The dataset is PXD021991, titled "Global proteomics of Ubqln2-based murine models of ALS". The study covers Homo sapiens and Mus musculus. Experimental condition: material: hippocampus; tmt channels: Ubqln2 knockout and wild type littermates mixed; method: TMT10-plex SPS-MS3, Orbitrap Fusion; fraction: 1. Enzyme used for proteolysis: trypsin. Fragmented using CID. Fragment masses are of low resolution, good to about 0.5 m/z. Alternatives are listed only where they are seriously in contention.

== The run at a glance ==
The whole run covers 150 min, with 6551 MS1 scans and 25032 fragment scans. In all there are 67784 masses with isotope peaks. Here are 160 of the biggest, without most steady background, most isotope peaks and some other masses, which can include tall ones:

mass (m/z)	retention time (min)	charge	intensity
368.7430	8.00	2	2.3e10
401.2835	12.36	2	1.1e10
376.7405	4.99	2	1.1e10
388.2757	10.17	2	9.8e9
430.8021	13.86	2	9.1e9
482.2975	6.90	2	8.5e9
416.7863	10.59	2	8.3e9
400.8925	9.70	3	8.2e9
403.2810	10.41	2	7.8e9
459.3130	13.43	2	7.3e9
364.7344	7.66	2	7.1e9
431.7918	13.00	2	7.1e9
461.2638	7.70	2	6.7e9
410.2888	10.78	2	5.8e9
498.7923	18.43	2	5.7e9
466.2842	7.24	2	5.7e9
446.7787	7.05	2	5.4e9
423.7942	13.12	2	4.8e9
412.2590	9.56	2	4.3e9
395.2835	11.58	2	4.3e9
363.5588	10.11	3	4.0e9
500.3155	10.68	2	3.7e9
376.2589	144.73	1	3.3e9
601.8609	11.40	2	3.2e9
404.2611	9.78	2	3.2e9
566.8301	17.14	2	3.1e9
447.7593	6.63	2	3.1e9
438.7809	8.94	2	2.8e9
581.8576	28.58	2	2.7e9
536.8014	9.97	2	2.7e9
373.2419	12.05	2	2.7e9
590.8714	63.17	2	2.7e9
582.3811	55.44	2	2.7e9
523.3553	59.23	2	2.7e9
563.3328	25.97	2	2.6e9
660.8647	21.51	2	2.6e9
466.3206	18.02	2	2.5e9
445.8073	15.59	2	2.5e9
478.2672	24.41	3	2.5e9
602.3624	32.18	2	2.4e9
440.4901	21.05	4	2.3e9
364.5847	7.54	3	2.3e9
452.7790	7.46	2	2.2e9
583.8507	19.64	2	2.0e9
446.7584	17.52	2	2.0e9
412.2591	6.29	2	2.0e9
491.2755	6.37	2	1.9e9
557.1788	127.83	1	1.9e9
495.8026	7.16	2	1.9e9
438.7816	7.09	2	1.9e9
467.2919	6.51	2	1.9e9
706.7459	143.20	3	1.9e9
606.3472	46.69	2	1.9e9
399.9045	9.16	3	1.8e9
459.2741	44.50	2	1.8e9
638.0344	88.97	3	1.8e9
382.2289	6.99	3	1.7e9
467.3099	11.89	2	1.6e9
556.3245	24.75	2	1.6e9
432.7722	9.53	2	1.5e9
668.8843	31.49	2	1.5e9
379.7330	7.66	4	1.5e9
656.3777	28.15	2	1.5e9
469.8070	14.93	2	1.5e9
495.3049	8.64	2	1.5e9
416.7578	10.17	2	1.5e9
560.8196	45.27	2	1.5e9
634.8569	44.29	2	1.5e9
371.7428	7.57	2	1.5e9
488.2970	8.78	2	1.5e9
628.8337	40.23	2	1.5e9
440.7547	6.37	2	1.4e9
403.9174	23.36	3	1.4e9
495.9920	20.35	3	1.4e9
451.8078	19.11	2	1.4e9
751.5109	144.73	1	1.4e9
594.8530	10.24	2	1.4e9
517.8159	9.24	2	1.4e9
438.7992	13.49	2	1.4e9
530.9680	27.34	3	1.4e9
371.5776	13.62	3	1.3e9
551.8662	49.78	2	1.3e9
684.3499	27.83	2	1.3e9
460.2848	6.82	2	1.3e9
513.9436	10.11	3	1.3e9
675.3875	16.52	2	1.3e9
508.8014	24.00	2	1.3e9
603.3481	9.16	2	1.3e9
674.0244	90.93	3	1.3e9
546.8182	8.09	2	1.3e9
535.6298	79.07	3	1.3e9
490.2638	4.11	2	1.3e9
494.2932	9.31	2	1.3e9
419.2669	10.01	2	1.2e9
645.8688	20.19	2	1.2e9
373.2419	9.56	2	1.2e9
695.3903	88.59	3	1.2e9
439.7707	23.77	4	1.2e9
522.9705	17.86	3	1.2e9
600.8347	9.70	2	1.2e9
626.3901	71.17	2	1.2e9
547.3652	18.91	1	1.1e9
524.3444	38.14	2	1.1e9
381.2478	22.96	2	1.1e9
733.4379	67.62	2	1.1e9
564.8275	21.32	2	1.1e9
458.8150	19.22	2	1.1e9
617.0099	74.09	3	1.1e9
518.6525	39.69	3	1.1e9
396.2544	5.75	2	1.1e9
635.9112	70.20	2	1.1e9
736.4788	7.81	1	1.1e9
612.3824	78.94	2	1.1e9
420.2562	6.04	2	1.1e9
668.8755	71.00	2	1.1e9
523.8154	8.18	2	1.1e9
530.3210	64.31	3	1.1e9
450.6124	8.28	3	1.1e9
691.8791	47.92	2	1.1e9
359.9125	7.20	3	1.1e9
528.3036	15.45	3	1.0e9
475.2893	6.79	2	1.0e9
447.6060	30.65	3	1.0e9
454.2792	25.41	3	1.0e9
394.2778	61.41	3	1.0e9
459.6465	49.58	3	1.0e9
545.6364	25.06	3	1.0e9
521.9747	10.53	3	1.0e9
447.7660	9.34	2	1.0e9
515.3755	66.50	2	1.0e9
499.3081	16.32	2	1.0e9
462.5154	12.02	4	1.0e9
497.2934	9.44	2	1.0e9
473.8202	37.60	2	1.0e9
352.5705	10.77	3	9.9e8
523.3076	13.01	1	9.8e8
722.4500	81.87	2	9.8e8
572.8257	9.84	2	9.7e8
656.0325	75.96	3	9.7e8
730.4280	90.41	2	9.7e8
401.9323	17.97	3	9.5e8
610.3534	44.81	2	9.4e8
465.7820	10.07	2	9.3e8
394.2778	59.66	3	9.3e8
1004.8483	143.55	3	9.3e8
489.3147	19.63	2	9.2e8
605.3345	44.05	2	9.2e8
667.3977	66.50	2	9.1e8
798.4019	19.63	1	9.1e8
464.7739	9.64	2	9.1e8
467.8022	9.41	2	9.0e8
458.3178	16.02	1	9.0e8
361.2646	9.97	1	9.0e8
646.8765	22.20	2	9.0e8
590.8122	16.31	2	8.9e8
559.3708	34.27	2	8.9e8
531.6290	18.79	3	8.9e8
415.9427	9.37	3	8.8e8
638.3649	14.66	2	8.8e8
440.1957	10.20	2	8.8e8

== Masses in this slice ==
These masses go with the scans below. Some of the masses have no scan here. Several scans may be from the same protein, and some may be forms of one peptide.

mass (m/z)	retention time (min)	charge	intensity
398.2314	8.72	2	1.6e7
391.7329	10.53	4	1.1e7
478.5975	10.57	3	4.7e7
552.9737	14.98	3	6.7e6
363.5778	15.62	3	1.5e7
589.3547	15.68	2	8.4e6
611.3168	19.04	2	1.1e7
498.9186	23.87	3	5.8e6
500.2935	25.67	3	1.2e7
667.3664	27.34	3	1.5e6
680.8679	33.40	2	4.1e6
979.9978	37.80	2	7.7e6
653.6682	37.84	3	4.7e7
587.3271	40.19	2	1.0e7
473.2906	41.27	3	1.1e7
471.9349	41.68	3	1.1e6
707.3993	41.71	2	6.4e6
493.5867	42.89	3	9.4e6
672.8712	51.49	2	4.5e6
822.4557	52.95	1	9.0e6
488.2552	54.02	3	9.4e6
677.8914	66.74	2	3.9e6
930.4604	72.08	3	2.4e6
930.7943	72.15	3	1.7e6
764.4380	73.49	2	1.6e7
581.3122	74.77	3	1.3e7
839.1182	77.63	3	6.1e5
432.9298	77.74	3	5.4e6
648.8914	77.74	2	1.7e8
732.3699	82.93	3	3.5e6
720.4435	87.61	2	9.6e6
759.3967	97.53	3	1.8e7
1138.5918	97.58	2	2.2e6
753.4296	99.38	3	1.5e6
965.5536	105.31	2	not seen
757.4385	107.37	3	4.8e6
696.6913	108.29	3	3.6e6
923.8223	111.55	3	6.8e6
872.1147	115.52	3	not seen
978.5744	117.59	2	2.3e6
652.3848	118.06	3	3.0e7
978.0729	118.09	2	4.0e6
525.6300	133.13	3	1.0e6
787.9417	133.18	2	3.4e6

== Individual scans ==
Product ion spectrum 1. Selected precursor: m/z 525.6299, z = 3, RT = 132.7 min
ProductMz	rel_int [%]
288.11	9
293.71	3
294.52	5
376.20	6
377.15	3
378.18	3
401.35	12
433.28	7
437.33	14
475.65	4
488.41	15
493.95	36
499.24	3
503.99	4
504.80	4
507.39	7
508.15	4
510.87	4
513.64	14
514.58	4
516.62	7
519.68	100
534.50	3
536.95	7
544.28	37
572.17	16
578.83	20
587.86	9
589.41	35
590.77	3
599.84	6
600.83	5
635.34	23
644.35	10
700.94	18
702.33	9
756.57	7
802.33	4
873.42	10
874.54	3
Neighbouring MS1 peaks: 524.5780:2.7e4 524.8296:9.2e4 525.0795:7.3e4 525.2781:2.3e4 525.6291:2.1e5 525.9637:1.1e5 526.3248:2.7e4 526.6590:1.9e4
Proposed peptide: [TMT6plex]-EWGAEALTSLIR [99%]
Annotation: 288.11 y2 | 401.35 y3 | 488.41 y4 | 589.41 y5 | 702.33 y6 | 802.33 b5 | 873.42 b6 | 437.33 b6(2+) | 493.95 b7(2+) | 544.28 b8(2+) | 587.86 b9(2+) | 644.35 b10(2+) | 700.94 b11(2+) | 578.83 b9-H2O(2+) | 635.34 b10-H2O(2+) | 519.68 precursor-H2O(3+) | 874.54 b6 iso1

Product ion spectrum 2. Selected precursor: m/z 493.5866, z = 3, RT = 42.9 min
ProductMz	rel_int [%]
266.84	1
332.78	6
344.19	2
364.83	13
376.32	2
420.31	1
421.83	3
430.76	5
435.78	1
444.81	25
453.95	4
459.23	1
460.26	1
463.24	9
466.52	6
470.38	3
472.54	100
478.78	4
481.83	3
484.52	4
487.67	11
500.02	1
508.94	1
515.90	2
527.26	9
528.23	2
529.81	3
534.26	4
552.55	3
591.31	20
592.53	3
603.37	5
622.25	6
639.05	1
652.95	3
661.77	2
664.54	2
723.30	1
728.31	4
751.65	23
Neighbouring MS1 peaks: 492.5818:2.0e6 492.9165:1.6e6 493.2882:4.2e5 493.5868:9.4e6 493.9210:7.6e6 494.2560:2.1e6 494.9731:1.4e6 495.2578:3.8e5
Proposed peptide: [TMT6plex]-NFMEHGLM[Oxidation]VR [99%]
Annotation: 534.26 y4 | 591.31 y5 | 728.31 y6 | 364.83 y6(2+) | 344.19 b1 | 622.25 b3 | 444.81 b5(2+) | 529.81 b7(2+) | 603.37 b8(2+) | 652.95 b9(2+) | 463.24 a2 | 487.67 precursor-H2O(3+)

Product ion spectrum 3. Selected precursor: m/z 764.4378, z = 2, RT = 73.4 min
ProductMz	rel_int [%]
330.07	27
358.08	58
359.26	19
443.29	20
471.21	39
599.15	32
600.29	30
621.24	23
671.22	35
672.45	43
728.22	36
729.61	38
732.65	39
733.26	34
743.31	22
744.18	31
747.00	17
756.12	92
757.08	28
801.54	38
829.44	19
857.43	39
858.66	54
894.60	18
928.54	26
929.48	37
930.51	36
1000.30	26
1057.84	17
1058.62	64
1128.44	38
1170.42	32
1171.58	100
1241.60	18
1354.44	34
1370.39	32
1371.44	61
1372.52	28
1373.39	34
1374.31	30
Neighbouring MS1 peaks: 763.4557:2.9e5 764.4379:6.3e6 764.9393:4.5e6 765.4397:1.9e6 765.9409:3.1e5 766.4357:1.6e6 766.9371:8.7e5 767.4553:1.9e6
Proposed peptide: [TMT6plex]-QLQEEAAQLIR [99%]
Annotation: 600.29 y5 | 671.22 y6 | 929.48 y8 | 1170.42 y10 | 358.08 b1 | 471.21 b2 | 599.15 b3 | 728.22 b4 | 857.43 b5 | 928.54 b6 | 330.07 a1 | 443.29 a2 | 756.12 precursor-NH3(2+) | 359.26 b1 iso1

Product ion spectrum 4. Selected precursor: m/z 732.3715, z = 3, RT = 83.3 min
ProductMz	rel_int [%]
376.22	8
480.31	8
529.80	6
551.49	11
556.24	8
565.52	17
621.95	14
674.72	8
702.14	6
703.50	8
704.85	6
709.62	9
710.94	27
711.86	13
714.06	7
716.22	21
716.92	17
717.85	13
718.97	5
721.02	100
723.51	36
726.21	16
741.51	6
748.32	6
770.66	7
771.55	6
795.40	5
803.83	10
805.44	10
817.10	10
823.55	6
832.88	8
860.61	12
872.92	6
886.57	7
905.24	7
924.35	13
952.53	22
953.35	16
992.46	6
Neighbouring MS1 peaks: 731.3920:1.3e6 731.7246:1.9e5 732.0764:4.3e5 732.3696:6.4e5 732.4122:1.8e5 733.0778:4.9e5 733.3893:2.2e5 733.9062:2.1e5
Proposed peptide: not identified

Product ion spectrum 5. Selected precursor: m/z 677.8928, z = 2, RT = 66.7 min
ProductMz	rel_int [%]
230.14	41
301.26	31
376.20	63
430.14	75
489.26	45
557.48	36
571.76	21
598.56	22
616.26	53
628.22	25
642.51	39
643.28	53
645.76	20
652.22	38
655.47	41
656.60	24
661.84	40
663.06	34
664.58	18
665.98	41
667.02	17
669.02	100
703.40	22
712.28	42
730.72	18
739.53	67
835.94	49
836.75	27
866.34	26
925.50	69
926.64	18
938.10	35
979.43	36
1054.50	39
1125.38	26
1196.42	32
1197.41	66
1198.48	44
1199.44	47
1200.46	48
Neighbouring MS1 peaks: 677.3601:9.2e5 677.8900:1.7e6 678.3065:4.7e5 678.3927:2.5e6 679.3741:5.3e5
Proposed peptide: [TMT6plex]-AEWSYLK[TMT6plex] [99%]
Annotation: 376.20 y1 | 489.26 y2 | 652.22 y3 | 739.53 y4 | 925.50 y5 | 1054.50 y6 | 301.26 b1 | 430.14 b2 | 616.26 b3 | 703.40 b4 | 866.34 b5 | 979.43 b6 | 669.02 precursor-H2O(2+) | 926.64 y5 iso1

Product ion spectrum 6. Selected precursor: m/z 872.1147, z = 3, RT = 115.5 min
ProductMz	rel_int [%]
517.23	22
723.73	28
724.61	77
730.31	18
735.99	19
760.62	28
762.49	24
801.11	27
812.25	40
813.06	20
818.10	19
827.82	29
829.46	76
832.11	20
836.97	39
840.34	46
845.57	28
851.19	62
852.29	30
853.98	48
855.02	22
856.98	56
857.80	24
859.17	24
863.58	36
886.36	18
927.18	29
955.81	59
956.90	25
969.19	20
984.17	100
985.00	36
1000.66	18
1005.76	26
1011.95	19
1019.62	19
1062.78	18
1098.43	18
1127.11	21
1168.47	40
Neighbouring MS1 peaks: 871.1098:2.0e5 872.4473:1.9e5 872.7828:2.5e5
Proposed peptide: [Acetyl]-SSC[Carbamidomethyl]ASLGGPVPLPPPGPSAALTSGAPAR [60%]
Annotation: 1098.43 y12 | 723.73 y16(2+) | 927.18 y20(2+) | 955.81 y21(2+) | 984.17 y22(2+) | 859.17 b9 | 1168.47 b12 | 730.31 b15(2+) | 851.19 b18(2+) | 886.36 b19(2+)

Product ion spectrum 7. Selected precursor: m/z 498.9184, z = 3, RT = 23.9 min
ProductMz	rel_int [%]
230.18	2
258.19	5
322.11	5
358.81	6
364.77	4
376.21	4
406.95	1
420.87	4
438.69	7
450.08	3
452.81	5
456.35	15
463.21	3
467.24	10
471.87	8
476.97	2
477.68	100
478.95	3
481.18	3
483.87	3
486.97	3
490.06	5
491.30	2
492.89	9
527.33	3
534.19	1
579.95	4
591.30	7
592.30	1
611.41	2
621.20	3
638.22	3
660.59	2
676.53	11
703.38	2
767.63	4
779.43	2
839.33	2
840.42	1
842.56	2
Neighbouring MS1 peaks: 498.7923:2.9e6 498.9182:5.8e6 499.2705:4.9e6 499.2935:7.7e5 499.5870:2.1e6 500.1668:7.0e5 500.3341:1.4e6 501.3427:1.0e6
Against scan 2, the neutral mass is about 16.00 Da heavier. The peaks in common include scan 2's y5 and y6(2+). Shifted by that mass, divided by the ion's charge: scan 2's b3 to 638.22, b5(2+) to 452.81.
Proposed peptide: [TMT6plex]-NFM[Oxidation]EHGLM[Oxidation]VR [99%]
Annotation: 591.30 y5 | 364.77 y6(2+) | 638.22 b3 | 452.81 b5(2+) | 481.18 b6(2+) | 621.20 b3-NH3 | 463.21 a2 | 492.89 precursor-H2O(3+) | 592.30 y5 iso1

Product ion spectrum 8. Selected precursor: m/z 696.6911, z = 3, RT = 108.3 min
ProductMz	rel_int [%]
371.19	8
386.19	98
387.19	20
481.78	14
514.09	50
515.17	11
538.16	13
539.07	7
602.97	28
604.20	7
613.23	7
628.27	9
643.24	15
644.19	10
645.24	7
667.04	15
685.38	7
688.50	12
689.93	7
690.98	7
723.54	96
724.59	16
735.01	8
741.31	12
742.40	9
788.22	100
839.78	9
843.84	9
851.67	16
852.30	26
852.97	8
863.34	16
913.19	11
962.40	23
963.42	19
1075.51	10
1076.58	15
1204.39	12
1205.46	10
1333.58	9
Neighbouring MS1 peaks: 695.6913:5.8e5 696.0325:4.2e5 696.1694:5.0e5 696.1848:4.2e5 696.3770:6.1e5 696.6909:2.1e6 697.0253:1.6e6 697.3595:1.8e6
Proposed peptide: [TMT6plex]-ASSEMGAVLEQLEQPNR [99%]
Annotation: 386.19 y3 | 514.09 y4 | 643.24 y5 | 613.23 y10(2+) | 863.34 b7 | 962.40 b8 | 481.78 b8(2+) | 1075.51 b9 | 538.16 b9(2+) | 602.97 b10(2+) | 667.04 b11(2+) | 723.54 b12(2+) | 788.22 b13(2+) | 852.30 b14(2+) | 371.19 b2-NH3 | 387.19 y3 iso1 | 515.17 y4 iso1

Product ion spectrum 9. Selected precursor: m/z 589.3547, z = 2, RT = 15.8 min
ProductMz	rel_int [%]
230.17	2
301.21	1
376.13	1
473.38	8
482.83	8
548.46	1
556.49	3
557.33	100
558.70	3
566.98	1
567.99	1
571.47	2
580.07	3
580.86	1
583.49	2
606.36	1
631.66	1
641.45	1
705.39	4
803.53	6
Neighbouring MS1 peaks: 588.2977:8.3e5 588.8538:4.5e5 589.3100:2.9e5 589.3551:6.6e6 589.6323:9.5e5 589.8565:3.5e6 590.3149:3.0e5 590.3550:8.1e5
Proposed peptide: [TMT6plex]-AM[Oxidation]TGVPK[TMT6plex] [90%]
Annotation: 473.38 y2 | 606.36 b4 | 705.39 b5

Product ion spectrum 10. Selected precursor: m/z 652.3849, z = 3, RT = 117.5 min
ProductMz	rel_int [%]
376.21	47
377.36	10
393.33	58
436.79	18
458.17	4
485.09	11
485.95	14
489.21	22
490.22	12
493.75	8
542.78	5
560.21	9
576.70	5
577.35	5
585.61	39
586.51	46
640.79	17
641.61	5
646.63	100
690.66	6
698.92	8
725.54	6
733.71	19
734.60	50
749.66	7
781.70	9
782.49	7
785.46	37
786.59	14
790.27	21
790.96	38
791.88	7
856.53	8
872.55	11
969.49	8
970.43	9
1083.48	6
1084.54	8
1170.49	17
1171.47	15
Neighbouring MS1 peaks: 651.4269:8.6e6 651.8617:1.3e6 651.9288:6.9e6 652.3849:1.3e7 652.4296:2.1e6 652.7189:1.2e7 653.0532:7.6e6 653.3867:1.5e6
Proposed peptide: [TMT6plex]-DLPPFGINSPQALK[TMT6plex] [99%]
Annotation: 376.21 y1 | 489.21 y2 | 560.21 y3 | 785.46 y5 | 393.33 y5(2+) | 872.55 y6 | 436.79 y6(2+) | 493.75 y7(2+) | 749.66 y12(2+) | 458.17 b2 | 856.53 b6 | 969.49 b7 | 1083.48 b8 | 1170.49 b9 | 585.61 b9(2+) | 733.71 b12(2+) | 790.27 b13(2+) | 576.70 b9-H2O(2+) | 646.63 precursor-H2O(3+) | 377.36 y1 iso1 | 786.59 y5 iso1 | 1171.47 b9 iso1

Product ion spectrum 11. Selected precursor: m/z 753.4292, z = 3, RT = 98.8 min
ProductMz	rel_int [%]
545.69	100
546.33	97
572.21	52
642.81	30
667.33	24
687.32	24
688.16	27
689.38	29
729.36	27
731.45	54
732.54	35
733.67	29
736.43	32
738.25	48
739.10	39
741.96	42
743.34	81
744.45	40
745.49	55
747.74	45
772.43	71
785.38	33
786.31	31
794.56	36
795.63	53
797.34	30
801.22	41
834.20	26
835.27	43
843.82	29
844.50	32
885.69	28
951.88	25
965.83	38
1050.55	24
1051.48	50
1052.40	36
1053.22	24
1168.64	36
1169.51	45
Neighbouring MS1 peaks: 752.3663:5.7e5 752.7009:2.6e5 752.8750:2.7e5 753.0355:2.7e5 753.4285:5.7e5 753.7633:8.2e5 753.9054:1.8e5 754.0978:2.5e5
Proposed peptide: [TMT6plex]-VYTRPEDLGLLTVPATQR [90%]
Annotation: 572.21 y5 | 772.43 y7 | 885.69 y8 | 1168.64 y11 | 642.81 y12(2+) | 965.83 y17(2+) | 545.69 b7(2+) | 687.32 b10(2+) | 794.56 b12(2+) | 843.82 b13(2+) | 747.74 precursor-H2O(3+)

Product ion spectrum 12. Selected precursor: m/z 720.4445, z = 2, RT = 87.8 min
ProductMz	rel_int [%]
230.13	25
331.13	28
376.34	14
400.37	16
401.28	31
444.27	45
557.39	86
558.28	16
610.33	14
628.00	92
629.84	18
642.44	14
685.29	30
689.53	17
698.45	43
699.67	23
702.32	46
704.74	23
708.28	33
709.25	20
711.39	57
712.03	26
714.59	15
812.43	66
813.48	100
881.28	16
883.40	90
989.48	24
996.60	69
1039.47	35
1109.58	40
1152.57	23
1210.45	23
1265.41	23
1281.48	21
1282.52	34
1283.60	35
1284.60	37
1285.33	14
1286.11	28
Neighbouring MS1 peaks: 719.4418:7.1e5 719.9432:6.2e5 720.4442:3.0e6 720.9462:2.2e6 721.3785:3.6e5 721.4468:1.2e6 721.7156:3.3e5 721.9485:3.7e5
Proposed peptide: [TMT6plex]-TLLAGQPELLR [99%]
Annotation: 401.28 y3 | 812.43 y7 | 883.40 y8 | 996.60 y9 | 1109.58 y10 | 331.13 b1 | 444.27 b2 | 557.39 b3 | 685.29 b5 | 813.48 b6 | 1039.47 b8 | 1152.57 b9 | 610.33 b4-H2O or y5-NH3 | 711.39 precursor-H2O(2+) | 558.28 b3 iso1

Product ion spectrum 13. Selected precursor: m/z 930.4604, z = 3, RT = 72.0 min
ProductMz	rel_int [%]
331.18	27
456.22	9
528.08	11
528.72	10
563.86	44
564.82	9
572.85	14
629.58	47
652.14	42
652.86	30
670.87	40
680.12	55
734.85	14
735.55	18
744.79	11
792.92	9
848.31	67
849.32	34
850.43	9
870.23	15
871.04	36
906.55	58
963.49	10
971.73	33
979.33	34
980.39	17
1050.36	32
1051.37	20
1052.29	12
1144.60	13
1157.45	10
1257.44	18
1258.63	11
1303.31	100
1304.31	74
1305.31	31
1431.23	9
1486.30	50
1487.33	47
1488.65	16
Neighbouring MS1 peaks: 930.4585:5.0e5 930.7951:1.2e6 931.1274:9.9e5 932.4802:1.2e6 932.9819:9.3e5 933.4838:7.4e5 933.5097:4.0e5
Proposed peptide: [TMT6plex]-TPPPSYNSALTQPGVAMPTSGDSER [90%]
Annotation: 848.31 y8 | 979.33 y9 | 1050.36 y10 | 652.14 y13(2+) | 331.18 b1 | 1144.60 b9 | 572.85 b9(2+) | 870.23 b15(2+) | 971.73 b17(2+) | 734.85 b12-H2O(2+) | 849.32 y8 iso1 | 980.39 y9 iso1 | 1051.37 y10 iso1

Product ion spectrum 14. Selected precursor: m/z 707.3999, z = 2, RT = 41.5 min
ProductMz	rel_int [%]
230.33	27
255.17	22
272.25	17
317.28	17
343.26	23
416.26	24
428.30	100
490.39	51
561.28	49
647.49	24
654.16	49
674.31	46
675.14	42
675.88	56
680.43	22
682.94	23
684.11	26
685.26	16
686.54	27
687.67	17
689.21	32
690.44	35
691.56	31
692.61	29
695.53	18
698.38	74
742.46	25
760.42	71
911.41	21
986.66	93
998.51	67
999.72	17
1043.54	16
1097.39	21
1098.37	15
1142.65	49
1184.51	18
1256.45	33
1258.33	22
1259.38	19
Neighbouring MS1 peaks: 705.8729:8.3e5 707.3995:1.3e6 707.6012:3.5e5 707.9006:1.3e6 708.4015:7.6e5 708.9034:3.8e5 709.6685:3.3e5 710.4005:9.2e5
Proposed peptide: [TMT6plex]-SVSGSLPEGVPR [99%]
Annotation: 272.25 y2 | 428.30 y4 | 911.41 y9 | 998.51 y10 | 317.28 b1 | 416.26 b2 | 647.49 b5 | 760.42 b6 | 986.66 b8 | 1043.54 b9 | 1142.65 b10 | 255.17 y2-NH3 | 742.46 b6-H2O | 698.38 precursor-H2O(2+)

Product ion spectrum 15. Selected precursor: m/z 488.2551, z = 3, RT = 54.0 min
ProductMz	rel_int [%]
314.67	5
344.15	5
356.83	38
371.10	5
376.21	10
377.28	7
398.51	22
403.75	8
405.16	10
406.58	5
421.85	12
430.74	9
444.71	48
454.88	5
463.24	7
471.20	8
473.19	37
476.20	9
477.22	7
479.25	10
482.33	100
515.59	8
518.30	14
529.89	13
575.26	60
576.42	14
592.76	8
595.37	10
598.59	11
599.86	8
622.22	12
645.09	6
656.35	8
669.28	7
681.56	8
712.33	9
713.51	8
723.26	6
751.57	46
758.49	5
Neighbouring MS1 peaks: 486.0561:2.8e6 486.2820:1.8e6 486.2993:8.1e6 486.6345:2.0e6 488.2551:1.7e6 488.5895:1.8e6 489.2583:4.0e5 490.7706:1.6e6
Compared with scan 2, this peptide measures about 15.99 Da lighter. Shared peaks include scan 2's b1, b3, b5(2+) and b7(2+). Shifted by that mass, divided by the ion's charge: that scan's b8(2+) to 595.37, y4 to 518.30, y5 to 575.26, y6 to 712.33, y6(2+) to 356.83.
Proposed peptide: [TMT6plex]-NFMEHGLMVR [99%]
Annotation: 405.16 y3 | 518.30 y4 | 575.26 y5 | 712.33 y6 | 356.83 y6(2+) | 344.15 b1 | 622.22 b3 | 444.71 b5(2+) | 529.89 b7(2+) | 595.37 b8(2+) | 463.24 a2 | 473.19 b6(2+) or b2-H2O | 482.33 precursor-H2O(3+) | 576.42 y5 iso1

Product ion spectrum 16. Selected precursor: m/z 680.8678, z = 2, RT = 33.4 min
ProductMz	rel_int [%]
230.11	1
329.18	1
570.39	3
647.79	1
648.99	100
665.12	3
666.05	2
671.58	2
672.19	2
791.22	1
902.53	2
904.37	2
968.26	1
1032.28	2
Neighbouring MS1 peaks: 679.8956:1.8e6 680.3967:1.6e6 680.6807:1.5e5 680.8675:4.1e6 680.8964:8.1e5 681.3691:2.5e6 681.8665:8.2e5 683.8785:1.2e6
Proposed peptide: [TMT6plex]-VIQPMGM[Oxidation]SPR [30%]; else [TMT6plex]-VIQPM[Oxidation]GMSPR [25%]
Localization is not certain.
Annotation under the best match: 329.18 b1 | 570.39 b3

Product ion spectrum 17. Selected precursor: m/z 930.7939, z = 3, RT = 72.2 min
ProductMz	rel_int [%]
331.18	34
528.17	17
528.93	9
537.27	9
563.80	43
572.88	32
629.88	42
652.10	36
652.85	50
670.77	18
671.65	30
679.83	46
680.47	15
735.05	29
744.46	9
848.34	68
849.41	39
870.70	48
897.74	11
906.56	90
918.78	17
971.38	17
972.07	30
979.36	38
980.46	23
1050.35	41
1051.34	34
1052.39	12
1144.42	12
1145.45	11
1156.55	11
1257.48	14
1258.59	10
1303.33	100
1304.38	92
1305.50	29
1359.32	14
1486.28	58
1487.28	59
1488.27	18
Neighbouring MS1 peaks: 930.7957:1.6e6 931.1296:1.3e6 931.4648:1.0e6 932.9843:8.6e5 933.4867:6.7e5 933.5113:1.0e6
Proposed peptide: [TMT6plex]-TPPPSYNSALTQPGVAMPTSGDSER picked at isotope +1 [75%]; else [TMT6plex]-TPPPSYN[Deamidated]SALTQPGVAMPTSGDSER [10%]
Deamidation and a 13C precursor both add about 1 Da.
Annotation under the best match: 848.34 y8 | 979.36 y9 | 1050.35 y10 | 652.10 y13(2+) | 331.18 b1 | 537.27 b8(2+) | 1144.42 b9 | 572.88 b9(2+) | 1257.48 b10 | 679.83 b11(2+) | 870.70 b15(2+) | 971.38 b17(2+) | 735.05 b12-H2O(2+) | 849.41 y8 iso1 | 980.46 y9 iso1 | 1051.34 y10 iso1 | 1258.59 b10 iso1

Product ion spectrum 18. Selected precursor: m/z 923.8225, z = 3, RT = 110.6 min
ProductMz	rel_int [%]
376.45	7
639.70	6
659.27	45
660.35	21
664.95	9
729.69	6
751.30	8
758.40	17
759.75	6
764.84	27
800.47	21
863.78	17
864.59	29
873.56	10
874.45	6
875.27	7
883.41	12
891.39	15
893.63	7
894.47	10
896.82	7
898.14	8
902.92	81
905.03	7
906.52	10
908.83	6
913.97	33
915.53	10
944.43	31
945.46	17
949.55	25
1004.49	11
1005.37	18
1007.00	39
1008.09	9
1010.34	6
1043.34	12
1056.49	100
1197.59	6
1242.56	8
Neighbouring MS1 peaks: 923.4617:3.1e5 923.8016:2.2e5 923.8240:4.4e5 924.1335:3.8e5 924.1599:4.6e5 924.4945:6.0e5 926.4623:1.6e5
Proposed peptide: [TMT6plex]-FTFHLEPQVQAAQVADVPATSQR [90%]
Annotation: 659.27 y6 | 758.40 y7 | 873.56 y8 | 944.43 y9 | 1242.56 y12 | 883.41 y17(2+) | 1197.59 y22(2+) | 664.95 b9(2+) | 863.78 b13(2+) | 913.97 b14(2+) | 1007.00 b16(2+) | 1056.49 b17(2+) | 764.84 b11(2+) or y21(3+) | 1004.49 b6 or y19(2+) | 660.35 y6 iso1 | 945.46 y9 iso1

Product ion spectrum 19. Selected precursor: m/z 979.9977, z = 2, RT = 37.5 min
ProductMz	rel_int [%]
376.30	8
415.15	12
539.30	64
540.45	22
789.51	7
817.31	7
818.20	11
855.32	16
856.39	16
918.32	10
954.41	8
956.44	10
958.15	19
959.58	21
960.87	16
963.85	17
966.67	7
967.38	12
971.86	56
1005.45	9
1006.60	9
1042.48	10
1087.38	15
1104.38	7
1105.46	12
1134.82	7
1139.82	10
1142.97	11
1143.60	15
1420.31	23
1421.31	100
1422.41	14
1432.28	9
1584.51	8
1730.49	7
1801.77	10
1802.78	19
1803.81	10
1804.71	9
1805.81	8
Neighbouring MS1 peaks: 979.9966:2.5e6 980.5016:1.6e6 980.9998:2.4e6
Proposed peptide: [TMT6plex]-GQLC[Carbamidomethyl]ETSVSNDYK[TMT6plex] [99%]
Annotation: 376.30 y1 | 539.30 y2 | 855.32 y5 | 954.41 y6 | 415.15 b2 | 817.31 b5 | 918.32 b6 | 1005.45 b7 | 1104.38 b8 | 1087.38 b8-NH3 | 789.51 a5 | 971.86 precursor-NH3(2+) | 540.45 y2 iso1

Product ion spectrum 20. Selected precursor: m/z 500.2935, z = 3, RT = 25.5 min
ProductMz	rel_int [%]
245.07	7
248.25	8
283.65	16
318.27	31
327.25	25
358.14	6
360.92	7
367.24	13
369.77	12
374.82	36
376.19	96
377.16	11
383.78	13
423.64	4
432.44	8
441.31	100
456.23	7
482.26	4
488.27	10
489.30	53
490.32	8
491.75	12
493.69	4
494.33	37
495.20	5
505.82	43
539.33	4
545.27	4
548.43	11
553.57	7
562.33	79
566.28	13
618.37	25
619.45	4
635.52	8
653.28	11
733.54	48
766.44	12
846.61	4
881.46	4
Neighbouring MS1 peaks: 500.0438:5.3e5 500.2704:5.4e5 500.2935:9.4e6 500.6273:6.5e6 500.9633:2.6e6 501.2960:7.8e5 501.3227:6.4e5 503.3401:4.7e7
Proposed peptide: [TMT6plex]-HQASIN[Deamidated]ELK[TMT6plex] [99%]
Annotation: 376.19 y1 | 489.30 y2 | 245.07 y2(2+) | 618.37 y3 | 733.54 y4 | 846.61 y5 | 423.64 y5(2+) | 367.24 b1 | 248.25 b2(2+) | 566.28 b3 | 283.65 b3(2+) | 653.28 b4 | 327.25 b4(2+) | 766.44 b5 | 383.78 b5(2+) | 881.46 b6 | 441.31 b6(2+) | 505.82 b7(2+) | 562.33 b8(2+) | 318.27 b4-H2O(2+) | 374.82 b5-H2O(2+) | 494.33 precursor-H2O(3+) | 377.16 y1 iso1 | 490.32 y2 iso1 | 619.45 y3 iso1

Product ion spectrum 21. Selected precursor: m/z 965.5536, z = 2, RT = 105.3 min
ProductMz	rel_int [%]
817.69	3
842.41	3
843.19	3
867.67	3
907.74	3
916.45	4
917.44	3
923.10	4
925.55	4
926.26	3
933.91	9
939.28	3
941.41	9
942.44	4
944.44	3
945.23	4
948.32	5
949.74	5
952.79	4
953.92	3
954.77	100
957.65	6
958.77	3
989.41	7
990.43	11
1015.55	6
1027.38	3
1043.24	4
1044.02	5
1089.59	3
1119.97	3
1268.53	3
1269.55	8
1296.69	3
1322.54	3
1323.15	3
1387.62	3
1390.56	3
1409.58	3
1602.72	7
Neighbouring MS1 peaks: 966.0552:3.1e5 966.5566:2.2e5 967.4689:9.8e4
Proposed peptide: [TMT6plex]-VSQGLQVPAVSLYPSR [60%]
Annotation: 989.41 y9 | 842.41 b6 | 941.41 b7 | 942.44 b7 iso1

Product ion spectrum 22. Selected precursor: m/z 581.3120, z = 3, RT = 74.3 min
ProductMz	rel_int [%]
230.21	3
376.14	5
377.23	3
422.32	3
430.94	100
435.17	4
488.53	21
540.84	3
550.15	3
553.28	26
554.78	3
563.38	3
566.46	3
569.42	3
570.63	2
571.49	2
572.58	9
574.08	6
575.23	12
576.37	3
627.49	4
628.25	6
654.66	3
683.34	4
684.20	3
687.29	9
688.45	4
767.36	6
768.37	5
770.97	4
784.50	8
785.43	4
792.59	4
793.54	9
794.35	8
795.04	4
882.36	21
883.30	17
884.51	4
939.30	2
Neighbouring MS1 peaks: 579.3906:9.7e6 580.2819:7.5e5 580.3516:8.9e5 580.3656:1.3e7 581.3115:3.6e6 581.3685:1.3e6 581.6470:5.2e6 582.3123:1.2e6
Proposed peptide: [TMT6plex]-FFNEDGVIRPYR [99%]
Annotation: 435.17 y3 | 430.94 y7(2+) | 488.53 y8(2+) | 553.28 y9(2+) | 683.34 y11(2+) | 767.36 b4 | 882.36 b5 | 939.30 b6 | 784.50 b11(2+) | 687.29 y5-NH3 | 575.23 precursor-H2O(3+) | 688.45 y5-NH3 iso1

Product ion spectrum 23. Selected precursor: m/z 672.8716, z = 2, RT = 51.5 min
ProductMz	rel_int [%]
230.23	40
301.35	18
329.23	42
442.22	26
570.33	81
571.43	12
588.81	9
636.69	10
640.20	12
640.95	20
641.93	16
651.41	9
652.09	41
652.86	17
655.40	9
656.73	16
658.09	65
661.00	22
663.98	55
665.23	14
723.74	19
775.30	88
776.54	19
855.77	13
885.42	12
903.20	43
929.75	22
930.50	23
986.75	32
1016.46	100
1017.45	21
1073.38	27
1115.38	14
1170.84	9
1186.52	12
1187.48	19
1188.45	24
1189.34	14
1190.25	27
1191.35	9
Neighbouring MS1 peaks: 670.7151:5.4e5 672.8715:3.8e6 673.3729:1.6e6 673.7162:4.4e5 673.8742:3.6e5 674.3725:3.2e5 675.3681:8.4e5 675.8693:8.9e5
Proposed peptide: [TMT6plex]-VIQPMGMSPR [99%]
Annotation: 775.30 y7 | 903.20 y8 | 1016.46 y9 | 329.23 b1 | 442.22 b2 | 570.33 b3 | 1073.38 b8 | 885.42 y8-H2O | 301.35 a1 | 663.98 precursor-H2O(2+) | 571.43 b3 iso1 | 1017.45 y9 iso1

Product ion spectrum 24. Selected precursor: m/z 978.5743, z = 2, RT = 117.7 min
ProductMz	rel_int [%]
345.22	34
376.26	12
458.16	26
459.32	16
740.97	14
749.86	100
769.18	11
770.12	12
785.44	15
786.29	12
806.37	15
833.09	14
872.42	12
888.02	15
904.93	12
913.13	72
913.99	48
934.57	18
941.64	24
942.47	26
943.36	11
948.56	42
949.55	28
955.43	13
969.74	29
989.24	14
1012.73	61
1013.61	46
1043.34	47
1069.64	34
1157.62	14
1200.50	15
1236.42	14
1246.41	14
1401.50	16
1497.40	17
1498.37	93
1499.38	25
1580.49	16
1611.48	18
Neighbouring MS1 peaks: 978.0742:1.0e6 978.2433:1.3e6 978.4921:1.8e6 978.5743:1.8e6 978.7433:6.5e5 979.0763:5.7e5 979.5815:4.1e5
Proposed peptide: [TMT6plex]-DLPPFGIN[Deamidated]SPQALK[TMT6plex] [30%]; else [TMT6plex]-DLPPFGINSPQALK[TMT6plex] picked at isotope +1 [20%]
Deamidation and a 13C precursor both add about 1 Da.
Annotation under the best match: 376.26 y1 | 785.44 y5 | 872.42 y6 | 1157.62 y9 | 1401.50 y11 | 1498.37 y12 | 749.86 y12(2+) | 806.37 y13(2+) | 345.22 b1 | 458.16 b2 | 1580.49 b13 | 740.97 y12-H2O(2+) | 1499.38 y12 iso1

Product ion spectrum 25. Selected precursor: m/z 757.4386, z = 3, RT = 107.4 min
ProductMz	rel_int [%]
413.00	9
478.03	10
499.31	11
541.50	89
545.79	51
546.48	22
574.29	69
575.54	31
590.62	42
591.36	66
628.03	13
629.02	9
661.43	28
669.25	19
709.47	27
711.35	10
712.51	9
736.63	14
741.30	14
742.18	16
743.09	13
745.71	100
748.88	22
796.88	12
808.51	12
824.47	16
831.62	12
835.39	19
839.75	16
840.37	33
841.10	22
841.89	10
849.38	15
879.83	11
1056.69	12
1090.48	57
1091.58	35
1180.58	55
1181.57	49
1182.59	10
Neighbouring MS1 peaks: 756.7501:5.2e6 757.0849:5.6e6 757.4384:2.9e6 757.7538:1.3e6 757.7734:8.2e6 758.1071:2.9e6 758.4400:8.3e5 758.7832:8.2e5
Proposed peptide: [TMT6plex]-ALSPLLQEVPSASSSPTK[TMT6plex] [90%]
Annotation: 574.29 y3 | 661.43 y4 | 835.39 y6 | 1090.48 y9 | 545.79 y9(2+) | 711.35 b5 | 824.47 b6 | 541.50 b8(2+) | 1180.58 b9 | 591.36 b9(2+) | 849.38 b15(2+) | 709.47 b12-H2O(2+) | 1091.58 y9 iso1 | 1181.57 b9 iso1

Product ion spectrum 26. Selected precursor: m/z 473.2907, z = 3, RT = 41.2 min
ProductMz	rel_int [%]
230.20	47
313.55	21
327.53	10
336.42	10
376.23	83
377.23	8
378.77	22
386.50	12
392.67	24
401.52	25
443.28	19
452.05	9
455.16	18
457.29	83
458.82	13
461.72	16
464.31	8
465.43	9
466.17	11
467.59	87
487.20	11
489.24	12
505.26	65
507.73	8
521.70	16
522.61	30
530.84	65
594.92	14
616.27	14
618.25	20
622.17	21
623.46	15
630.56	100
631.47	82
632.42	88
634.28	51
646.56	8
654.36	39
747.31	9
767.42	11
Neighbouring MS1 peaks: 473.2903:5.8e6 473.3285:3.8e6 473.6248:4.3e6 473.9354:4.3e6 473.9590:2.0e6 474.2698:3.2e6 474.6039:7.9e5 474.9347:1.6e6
Proposed peptide: [TMT6plex]-RVWLEEK[TMT6plex] [99%]
Annotation: 376.23 y1 | 505.26 y2 | 634.28 y3 | 747.31 y4 | 336.42 b3(2+) | 392.67 b4(2+) | 521.70 b6(2+) | 487.20 y2-H2O | 616.27 y3-H2O | 654.36 b3-NH3 | 457.29 a2 or b5(2+) | 377.23 y1 iso1

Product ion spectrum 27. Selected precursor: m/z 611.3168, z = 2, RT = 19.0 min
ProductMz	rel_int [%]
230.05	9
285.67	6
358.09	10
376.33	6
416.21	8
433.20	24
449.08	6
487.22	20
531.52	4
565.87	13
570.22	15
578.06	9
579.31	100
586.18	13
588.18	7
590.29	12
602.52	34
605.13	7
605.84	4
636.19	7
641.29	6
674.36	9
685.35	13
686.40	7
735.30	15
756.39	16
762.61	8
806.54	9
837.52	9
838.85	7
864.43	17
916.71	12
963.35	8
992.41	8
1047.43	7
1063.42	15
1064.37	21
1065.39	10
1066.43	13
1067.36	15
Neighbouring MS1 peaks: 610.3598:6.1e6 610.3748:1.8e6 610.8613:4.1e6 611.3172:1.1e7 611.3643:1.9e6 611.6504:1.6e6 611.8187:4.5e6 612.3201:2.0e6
Proposed peptide: [TMT6plex]-QEVVAC[Carbamidomethyl]MR [99%]
Annotation: 636.19 y5 | 735.30 y6 | 864.43 y7 | 433.20 y7(2+) | 358.09 b1 | 487.22 b2 | 586.18 b3 | 685.35 b4 | 756.39 b5 | 1047.43 b7 | 449.08 y3-NH3 | 602.52 precursor-H2O(2+) | 686.40 b4 iso1

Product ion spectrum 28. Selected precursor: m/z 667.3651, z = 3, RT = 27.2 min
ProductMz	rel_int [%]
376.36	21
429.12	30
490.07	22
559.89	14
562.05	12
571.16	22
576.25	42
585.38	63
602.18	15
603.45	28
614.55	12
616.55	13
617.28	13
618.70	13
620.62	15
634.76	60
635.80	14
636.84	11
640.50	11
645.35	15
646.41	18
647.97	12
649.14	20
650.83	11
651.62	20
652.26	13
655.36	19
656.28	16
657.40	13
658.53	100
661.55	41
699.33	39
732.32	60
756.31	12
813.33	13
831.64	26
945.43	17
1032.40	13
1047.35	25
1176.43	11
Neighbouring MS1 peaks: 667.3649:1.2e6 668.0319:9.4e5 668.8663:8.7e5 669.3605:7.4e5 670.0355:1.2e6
Proposed peptide: [TMT6plex]-VSNGQTESHVELNK[TMT6plex] [99%]
Annotation: 376.36 y1 | 603.45 y3 | 732.32 y4 | 831.64 y5 | 945.43 b7 | 1032.40 b8 | 634.76 b10(2+) | 699.33 b11(2+) | 756.31 b12(2+) | 576.25 b9-H2O(2+) | 585.38 b9(2+) or y3-H2O | 813.33 b13(2+) or y5-H2O | 661.55 precursor-H2O(3+)

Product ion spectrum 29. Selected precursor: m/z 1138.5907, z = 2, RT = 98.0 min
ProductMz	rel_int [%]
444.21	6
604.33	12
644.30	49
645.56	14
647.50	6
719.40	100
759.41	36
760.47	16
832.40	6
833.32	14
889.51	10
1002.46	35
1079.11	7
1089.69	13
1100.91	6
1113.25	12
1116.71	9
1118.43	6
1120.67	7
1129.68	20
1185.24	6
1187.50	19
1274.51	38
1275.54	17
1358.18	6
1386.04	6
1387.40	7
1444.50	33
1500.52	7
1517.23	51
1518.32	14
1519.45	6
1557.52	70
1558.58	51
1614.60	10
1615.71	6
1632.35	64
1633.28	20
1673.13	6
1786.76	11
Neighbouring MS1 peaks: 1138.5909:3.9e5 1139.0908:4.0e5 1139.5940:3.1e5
Proposed peptide: [TMT6plex]-PYNDIGIGQSQDDSIVGLR [99%]
Annotation: 444.21 y4 | 644.30 y6 | 759.41 y7 | 1089.69 y10 | 1274.51 y12 | 1387.40 y13 | 1444.50 y14 | 1557.52 y15 | 1786.76 y17 | 604.33 b3 | 719.40 b4 | 832.40 b5 | 889.51 b6 | 1187.50 b9 | 1500.52 b12-NH3 | 1614.60 b13-H2O | 1002.46 y9 or b7 | 1129.68 precursor-H2O(2+) | 760.47 y7 iso1 | 1275.54 y12 iso1 | 1558.58 y15 iso1

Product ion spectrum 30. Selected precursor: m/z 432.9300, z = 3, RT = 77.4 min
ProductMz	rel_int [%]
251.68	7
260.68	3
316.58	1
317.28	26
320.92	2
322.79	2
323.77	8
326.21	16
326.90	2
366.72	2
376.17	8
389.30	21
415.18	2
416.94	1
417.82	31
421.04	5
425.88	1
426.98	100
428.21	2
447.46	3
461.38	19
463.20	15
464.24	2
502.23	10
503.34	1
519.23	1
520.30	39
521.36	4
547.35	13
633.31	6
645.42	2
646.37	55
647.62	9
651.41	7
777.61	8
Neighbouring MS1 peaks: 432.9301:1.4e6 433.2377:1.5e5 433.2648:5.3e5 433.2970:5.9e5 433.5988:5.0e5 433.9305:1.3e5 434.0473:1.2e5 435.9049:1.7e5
Proposed peptide: [TMT6plex]-GFLVMGSK[TMT6plex] [99%]
Annotation: 376.17 y1 | 463.20 y2 | 520.30 y3 | 260.68 y3(2+) | 651.41 y4 | 326.21 y4(2+) | 547.35 b3 | 646.37 b4 | 323.77 b4(2+) | 777.61 b5 | 389.30 b5(2+) | 417.82 b6(2+) | 461.38 b7(2+) | 502.23 y3-H2O | 633.31 y4-H2O | 317.28 y4-H2O(2+) | 426.98 precursor-H2O(3+) | 464.24 y2 iso1 | 503.34 y3-H2O iso1 | 521.36 y3 iso1

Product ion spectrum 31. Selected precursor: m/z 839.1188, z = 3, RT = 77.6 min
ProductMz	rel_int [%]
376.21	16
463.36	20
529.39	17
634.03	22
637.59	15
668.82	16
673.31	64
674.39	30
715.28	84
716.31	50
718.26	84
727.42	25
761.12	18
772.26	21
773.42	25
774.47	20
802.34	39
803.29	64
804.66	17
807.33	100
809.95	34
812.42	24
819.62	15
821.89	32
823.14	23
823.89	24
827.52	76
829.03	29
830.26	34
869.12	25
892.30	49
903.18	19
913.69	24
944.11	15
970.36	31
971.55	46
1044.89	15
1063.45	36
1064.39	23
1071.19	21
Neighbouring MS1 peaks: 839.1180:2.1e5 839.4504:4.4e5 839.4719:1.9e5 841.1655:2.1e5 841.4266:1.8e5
Proposed peptide: [TMT6plex]-QALMPVTPQASVC[Carbamidomethyl]TSPGQGK[TMT6plex] [90%]
Annotation: 376.21 y1 | 715.28 y5 | 802.34 y6 | 1063.45 y8 | 773.42 y13(2+) | 823.89 y14(2+) | 673.31 b4 | 970.36 b7 | 634.03 b10(2+) | 807.33 b13(2+) | 674.39 b4 iso1 | 716.31 y5 iso1 | 1064.39 y8 iso1

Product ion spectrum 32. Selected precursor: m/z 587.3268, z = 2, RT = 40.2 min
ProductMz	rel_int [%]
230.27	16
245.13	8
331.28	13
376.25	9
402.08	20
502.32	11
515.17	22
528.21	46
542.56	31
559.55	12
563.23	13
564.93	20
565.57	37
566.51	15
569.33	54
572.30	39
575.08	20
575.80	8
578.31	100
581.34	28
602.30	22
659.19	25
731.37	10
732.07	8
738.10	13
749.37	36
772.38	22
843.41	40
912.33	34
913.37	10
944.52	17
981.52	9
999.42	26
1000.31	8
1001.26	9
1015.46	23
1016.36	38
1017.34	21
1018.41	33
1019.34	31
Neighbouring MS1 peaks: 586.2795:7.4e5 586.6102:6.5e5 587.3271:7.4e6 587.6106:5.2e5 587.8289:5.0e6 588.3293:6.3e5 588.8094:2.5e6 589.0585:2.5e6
Proposed peptide: [TMT6plex]-TAISFYSR [99%]
Annotation: 572.30 y4 | 659.19 y5 | 772.38 y6 | 843.41 y7 | 331.28 b1 | 402.08 b2 | 515.17 b3 | 602.30 b4 | 749.37 b5 | 912.33 b6 | 999.42 b7 | 245.13 y2-NH3 | 731.37 b5-H2O | 981.52 b7-H2O | 578.31 precursor-H2O(2+) | 913.37 b6 iso1 | 1000.31 b7 iso1

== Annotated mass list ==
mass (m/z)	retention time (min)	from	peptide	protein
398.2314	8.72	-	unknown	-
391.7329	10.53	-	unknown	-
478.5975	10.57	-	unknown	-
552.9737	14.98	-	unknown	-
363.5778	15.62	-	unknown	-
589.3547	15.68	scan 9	[TMT6plex]-AM[Oxidation]TGVPK[TMT6plex]	Ccdc22
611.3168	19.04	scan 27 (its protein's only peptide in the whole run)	[TMT6plex]-QEVVAC[Carbamidomethyl]MR	Smarca2 (rests on one peptide)
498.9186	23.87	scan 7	[TMT6plex]-NFM[Oxidation]EHGLM[Oxidation]VR	Uvrag
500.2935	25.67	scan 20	[TMT6plex]-HQASIN[Deamidated]ELK[TMT6plex]	Epb41l1
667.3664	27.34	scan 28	[TMT6plex]-VSNGQTESHVELNK[TMT6plex]	Epb41l1
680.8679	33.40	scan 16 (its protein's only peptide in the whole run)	[TMT6plex]-VIQPMGM[Oxidation]SPR (only a guess)	Ric8a, if the peptide is right (rests on one peptide)
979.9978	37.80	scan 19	[TMT6plex]-GQLC[Carbamidomethyl]ETSVSNDYK[TMT6plex]	Prmt8
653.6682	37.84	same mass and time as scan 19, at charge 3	[TMT6plex]-GQLC[Carbamidomethyl]ETSVSNDYK[TMT6plex]	Prmt8
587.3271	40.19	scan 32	[TMT6plex]-TAISFYSR	Vps13a
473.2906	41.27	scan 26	[TMT6plex]-RVWLEEK[TMT6plex]	Lzts3
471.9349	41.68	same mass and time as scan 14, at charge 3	[TMT6plex]-SVSGSLPEGVPR	Pcdh17
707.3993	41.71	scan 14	[TMT6plex]-SVSGSLPEGVPR	Pcdh17
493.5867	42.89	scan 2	[TMT6plex]-NFMEHGLM[Oxidation]VR	Uvrag
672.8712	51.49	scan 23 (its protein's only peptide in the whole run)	[TMT6plex]-VIQPMGMSPR	Ric8a (rests on one peptide)
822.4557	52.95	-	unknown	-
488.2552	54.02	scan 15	[TMT6plex]-NFMEHGLMVR	Uvrag
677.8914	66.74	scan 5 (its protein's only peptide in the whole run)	[TMT6plex]-AEWSYLK[TMT6plex]	Ganc (rests on one peptide)
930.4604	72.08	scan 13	[TMT6plex]-TPPPSYNSALTQPGVAMPTSGDSER	Uvrag
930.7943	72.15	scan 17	[TMT6plex]-TPPPSYNSALTQPGVAMPTSGDSER picked at isotope +1 (uncertain)	Uvrag
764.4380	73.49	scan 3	[TMT6plex]-QLQEEAAQLIR	Lzts3
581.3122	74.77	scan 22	[TMT6plex]-FFNEDGVIRPYR	Vps13a
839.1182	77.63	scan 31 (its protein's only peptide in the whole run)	[TMT6plex]-QALMPVTPQASVC[Carbamidomethyl]TSPGQGK[TMT6plex]	Prkd3 (rests on one peptide)
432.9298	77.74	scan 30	[TMT6plex]-GFLVMGSK[TMT6plex]	Epb41l1
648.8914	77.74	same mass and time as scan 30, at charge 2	[TMT6plex]-GFLVMGSK[TMT6plex]	Epb41l1
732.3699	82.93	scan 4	unknown	-
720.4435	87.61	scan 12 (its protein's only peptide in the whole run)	[TMT6plex]-TLLAGQPELLR	Hgh1 (rests on one peptide)
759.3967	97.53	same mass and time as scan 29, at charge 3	[TMT6plex]-PYNDIGIGQSQDDSIVGLR	Rapgef2
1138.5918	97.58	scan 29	[TMT6plex]-PYNDIGIGQSQDDSIVGLR	Rapgef2
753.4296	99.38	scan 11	[TMT6plex]-VYTRPEDLGLLTVPATQR	Epb41l1
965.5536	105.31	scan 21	[TMT6plex]-VSQGLQVPAVSLYPSR (uncertain)	Rapgef2, if the peptide is right
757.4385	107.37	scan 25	[TMT6plex]-ALSPLLQEVPSASSSPTK[TMT6plex]	Pcdh17
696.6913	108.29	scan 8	[TMT6plex]-ASSEMGAVLEQLEQPNR	Pcdh17
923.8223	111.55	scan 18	[TMT6plex]-FTFHLEPQVQAAQVADVPATSQR	Ccdc22
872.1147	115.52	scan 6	[Acetyl]-SSC[Carbamidomethyl]ASLGGPVPLPPPGPSAALTSGAPAR (uncertain)	Uvrag, if the peptide is right
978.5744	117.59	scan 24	[TMT6plex]-DLPPFGIN[Deamidated]SPQALK[TMT6plex] (only a guess)	Rapgef2, if the peptide is right
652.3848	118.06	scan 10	[TMT6plex]-DLPPFGINSPQALK[TMT6plex]	Rapgef2
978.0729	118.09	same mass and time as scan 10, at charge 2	[TMT6plex]-DLPPFGINSPQALK[TMT6plex]	Rapgef2
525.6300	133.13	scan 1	[TMT6plex]-EWGAEALTSLIR	Mon2
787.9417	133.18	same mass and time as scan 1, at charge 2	[TMT6plex]-EWGAEALTSLIR	Mon2

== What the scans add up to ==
- Scans 2, 7, 13, 15 and 17: 2 peptides of UV radiation resistance-associated protein (Uvrag, Q8K245). These scans cover residues 455-464 and 517-541 of its 698 residues. Scan 6 may belong here too.
- Scans 3 and 26: 2 peptides of Leucine zipper putative tumor suppressor 3 (Lzts3, A2AHG0). These scans cover residues 429-439 and 630-636 of its 700 residues.
- Scans 8, 14 and 25: 3 peptides of Protocadherin 17 (Pcdh17, Q5HZI5). These scans cover residues 681-692, 1022-1039 and 1108-1124 of its 1157 residues.
- Scans 9 and 18: 2 peptides of Coiled-coil domain-containing protein 22 (Ccdc22, Q9JIG7). These scans cover residues 283-289 and 299-321 of its 627 residues.
- Scans 10 and 29: 2 peptides of Rap guanine nucleotide exchange factor 2 (Rapgef2, Q8CHG7). These scans cover residues 549-567 and 1071-1084 of its 1496 residues. Scans 21 and 24 may belong here too.
- Scans 11, 20, 28 and 30: 4 peptides of Erythrocyte membrane protein band 4.1 like 1 (Epb41l1, E9PV14). These scans cover residues 385-392, 506-514, 566-583 and 675-688 of its 1556 residues.
- Scans 22 and 32: 2 peptides of Intermembrane lipid transfer protein VPS13A (Vps13a, Q5H8C4). These scans cover residues 1824-1831 and 3033-3044 of its 3166 residues.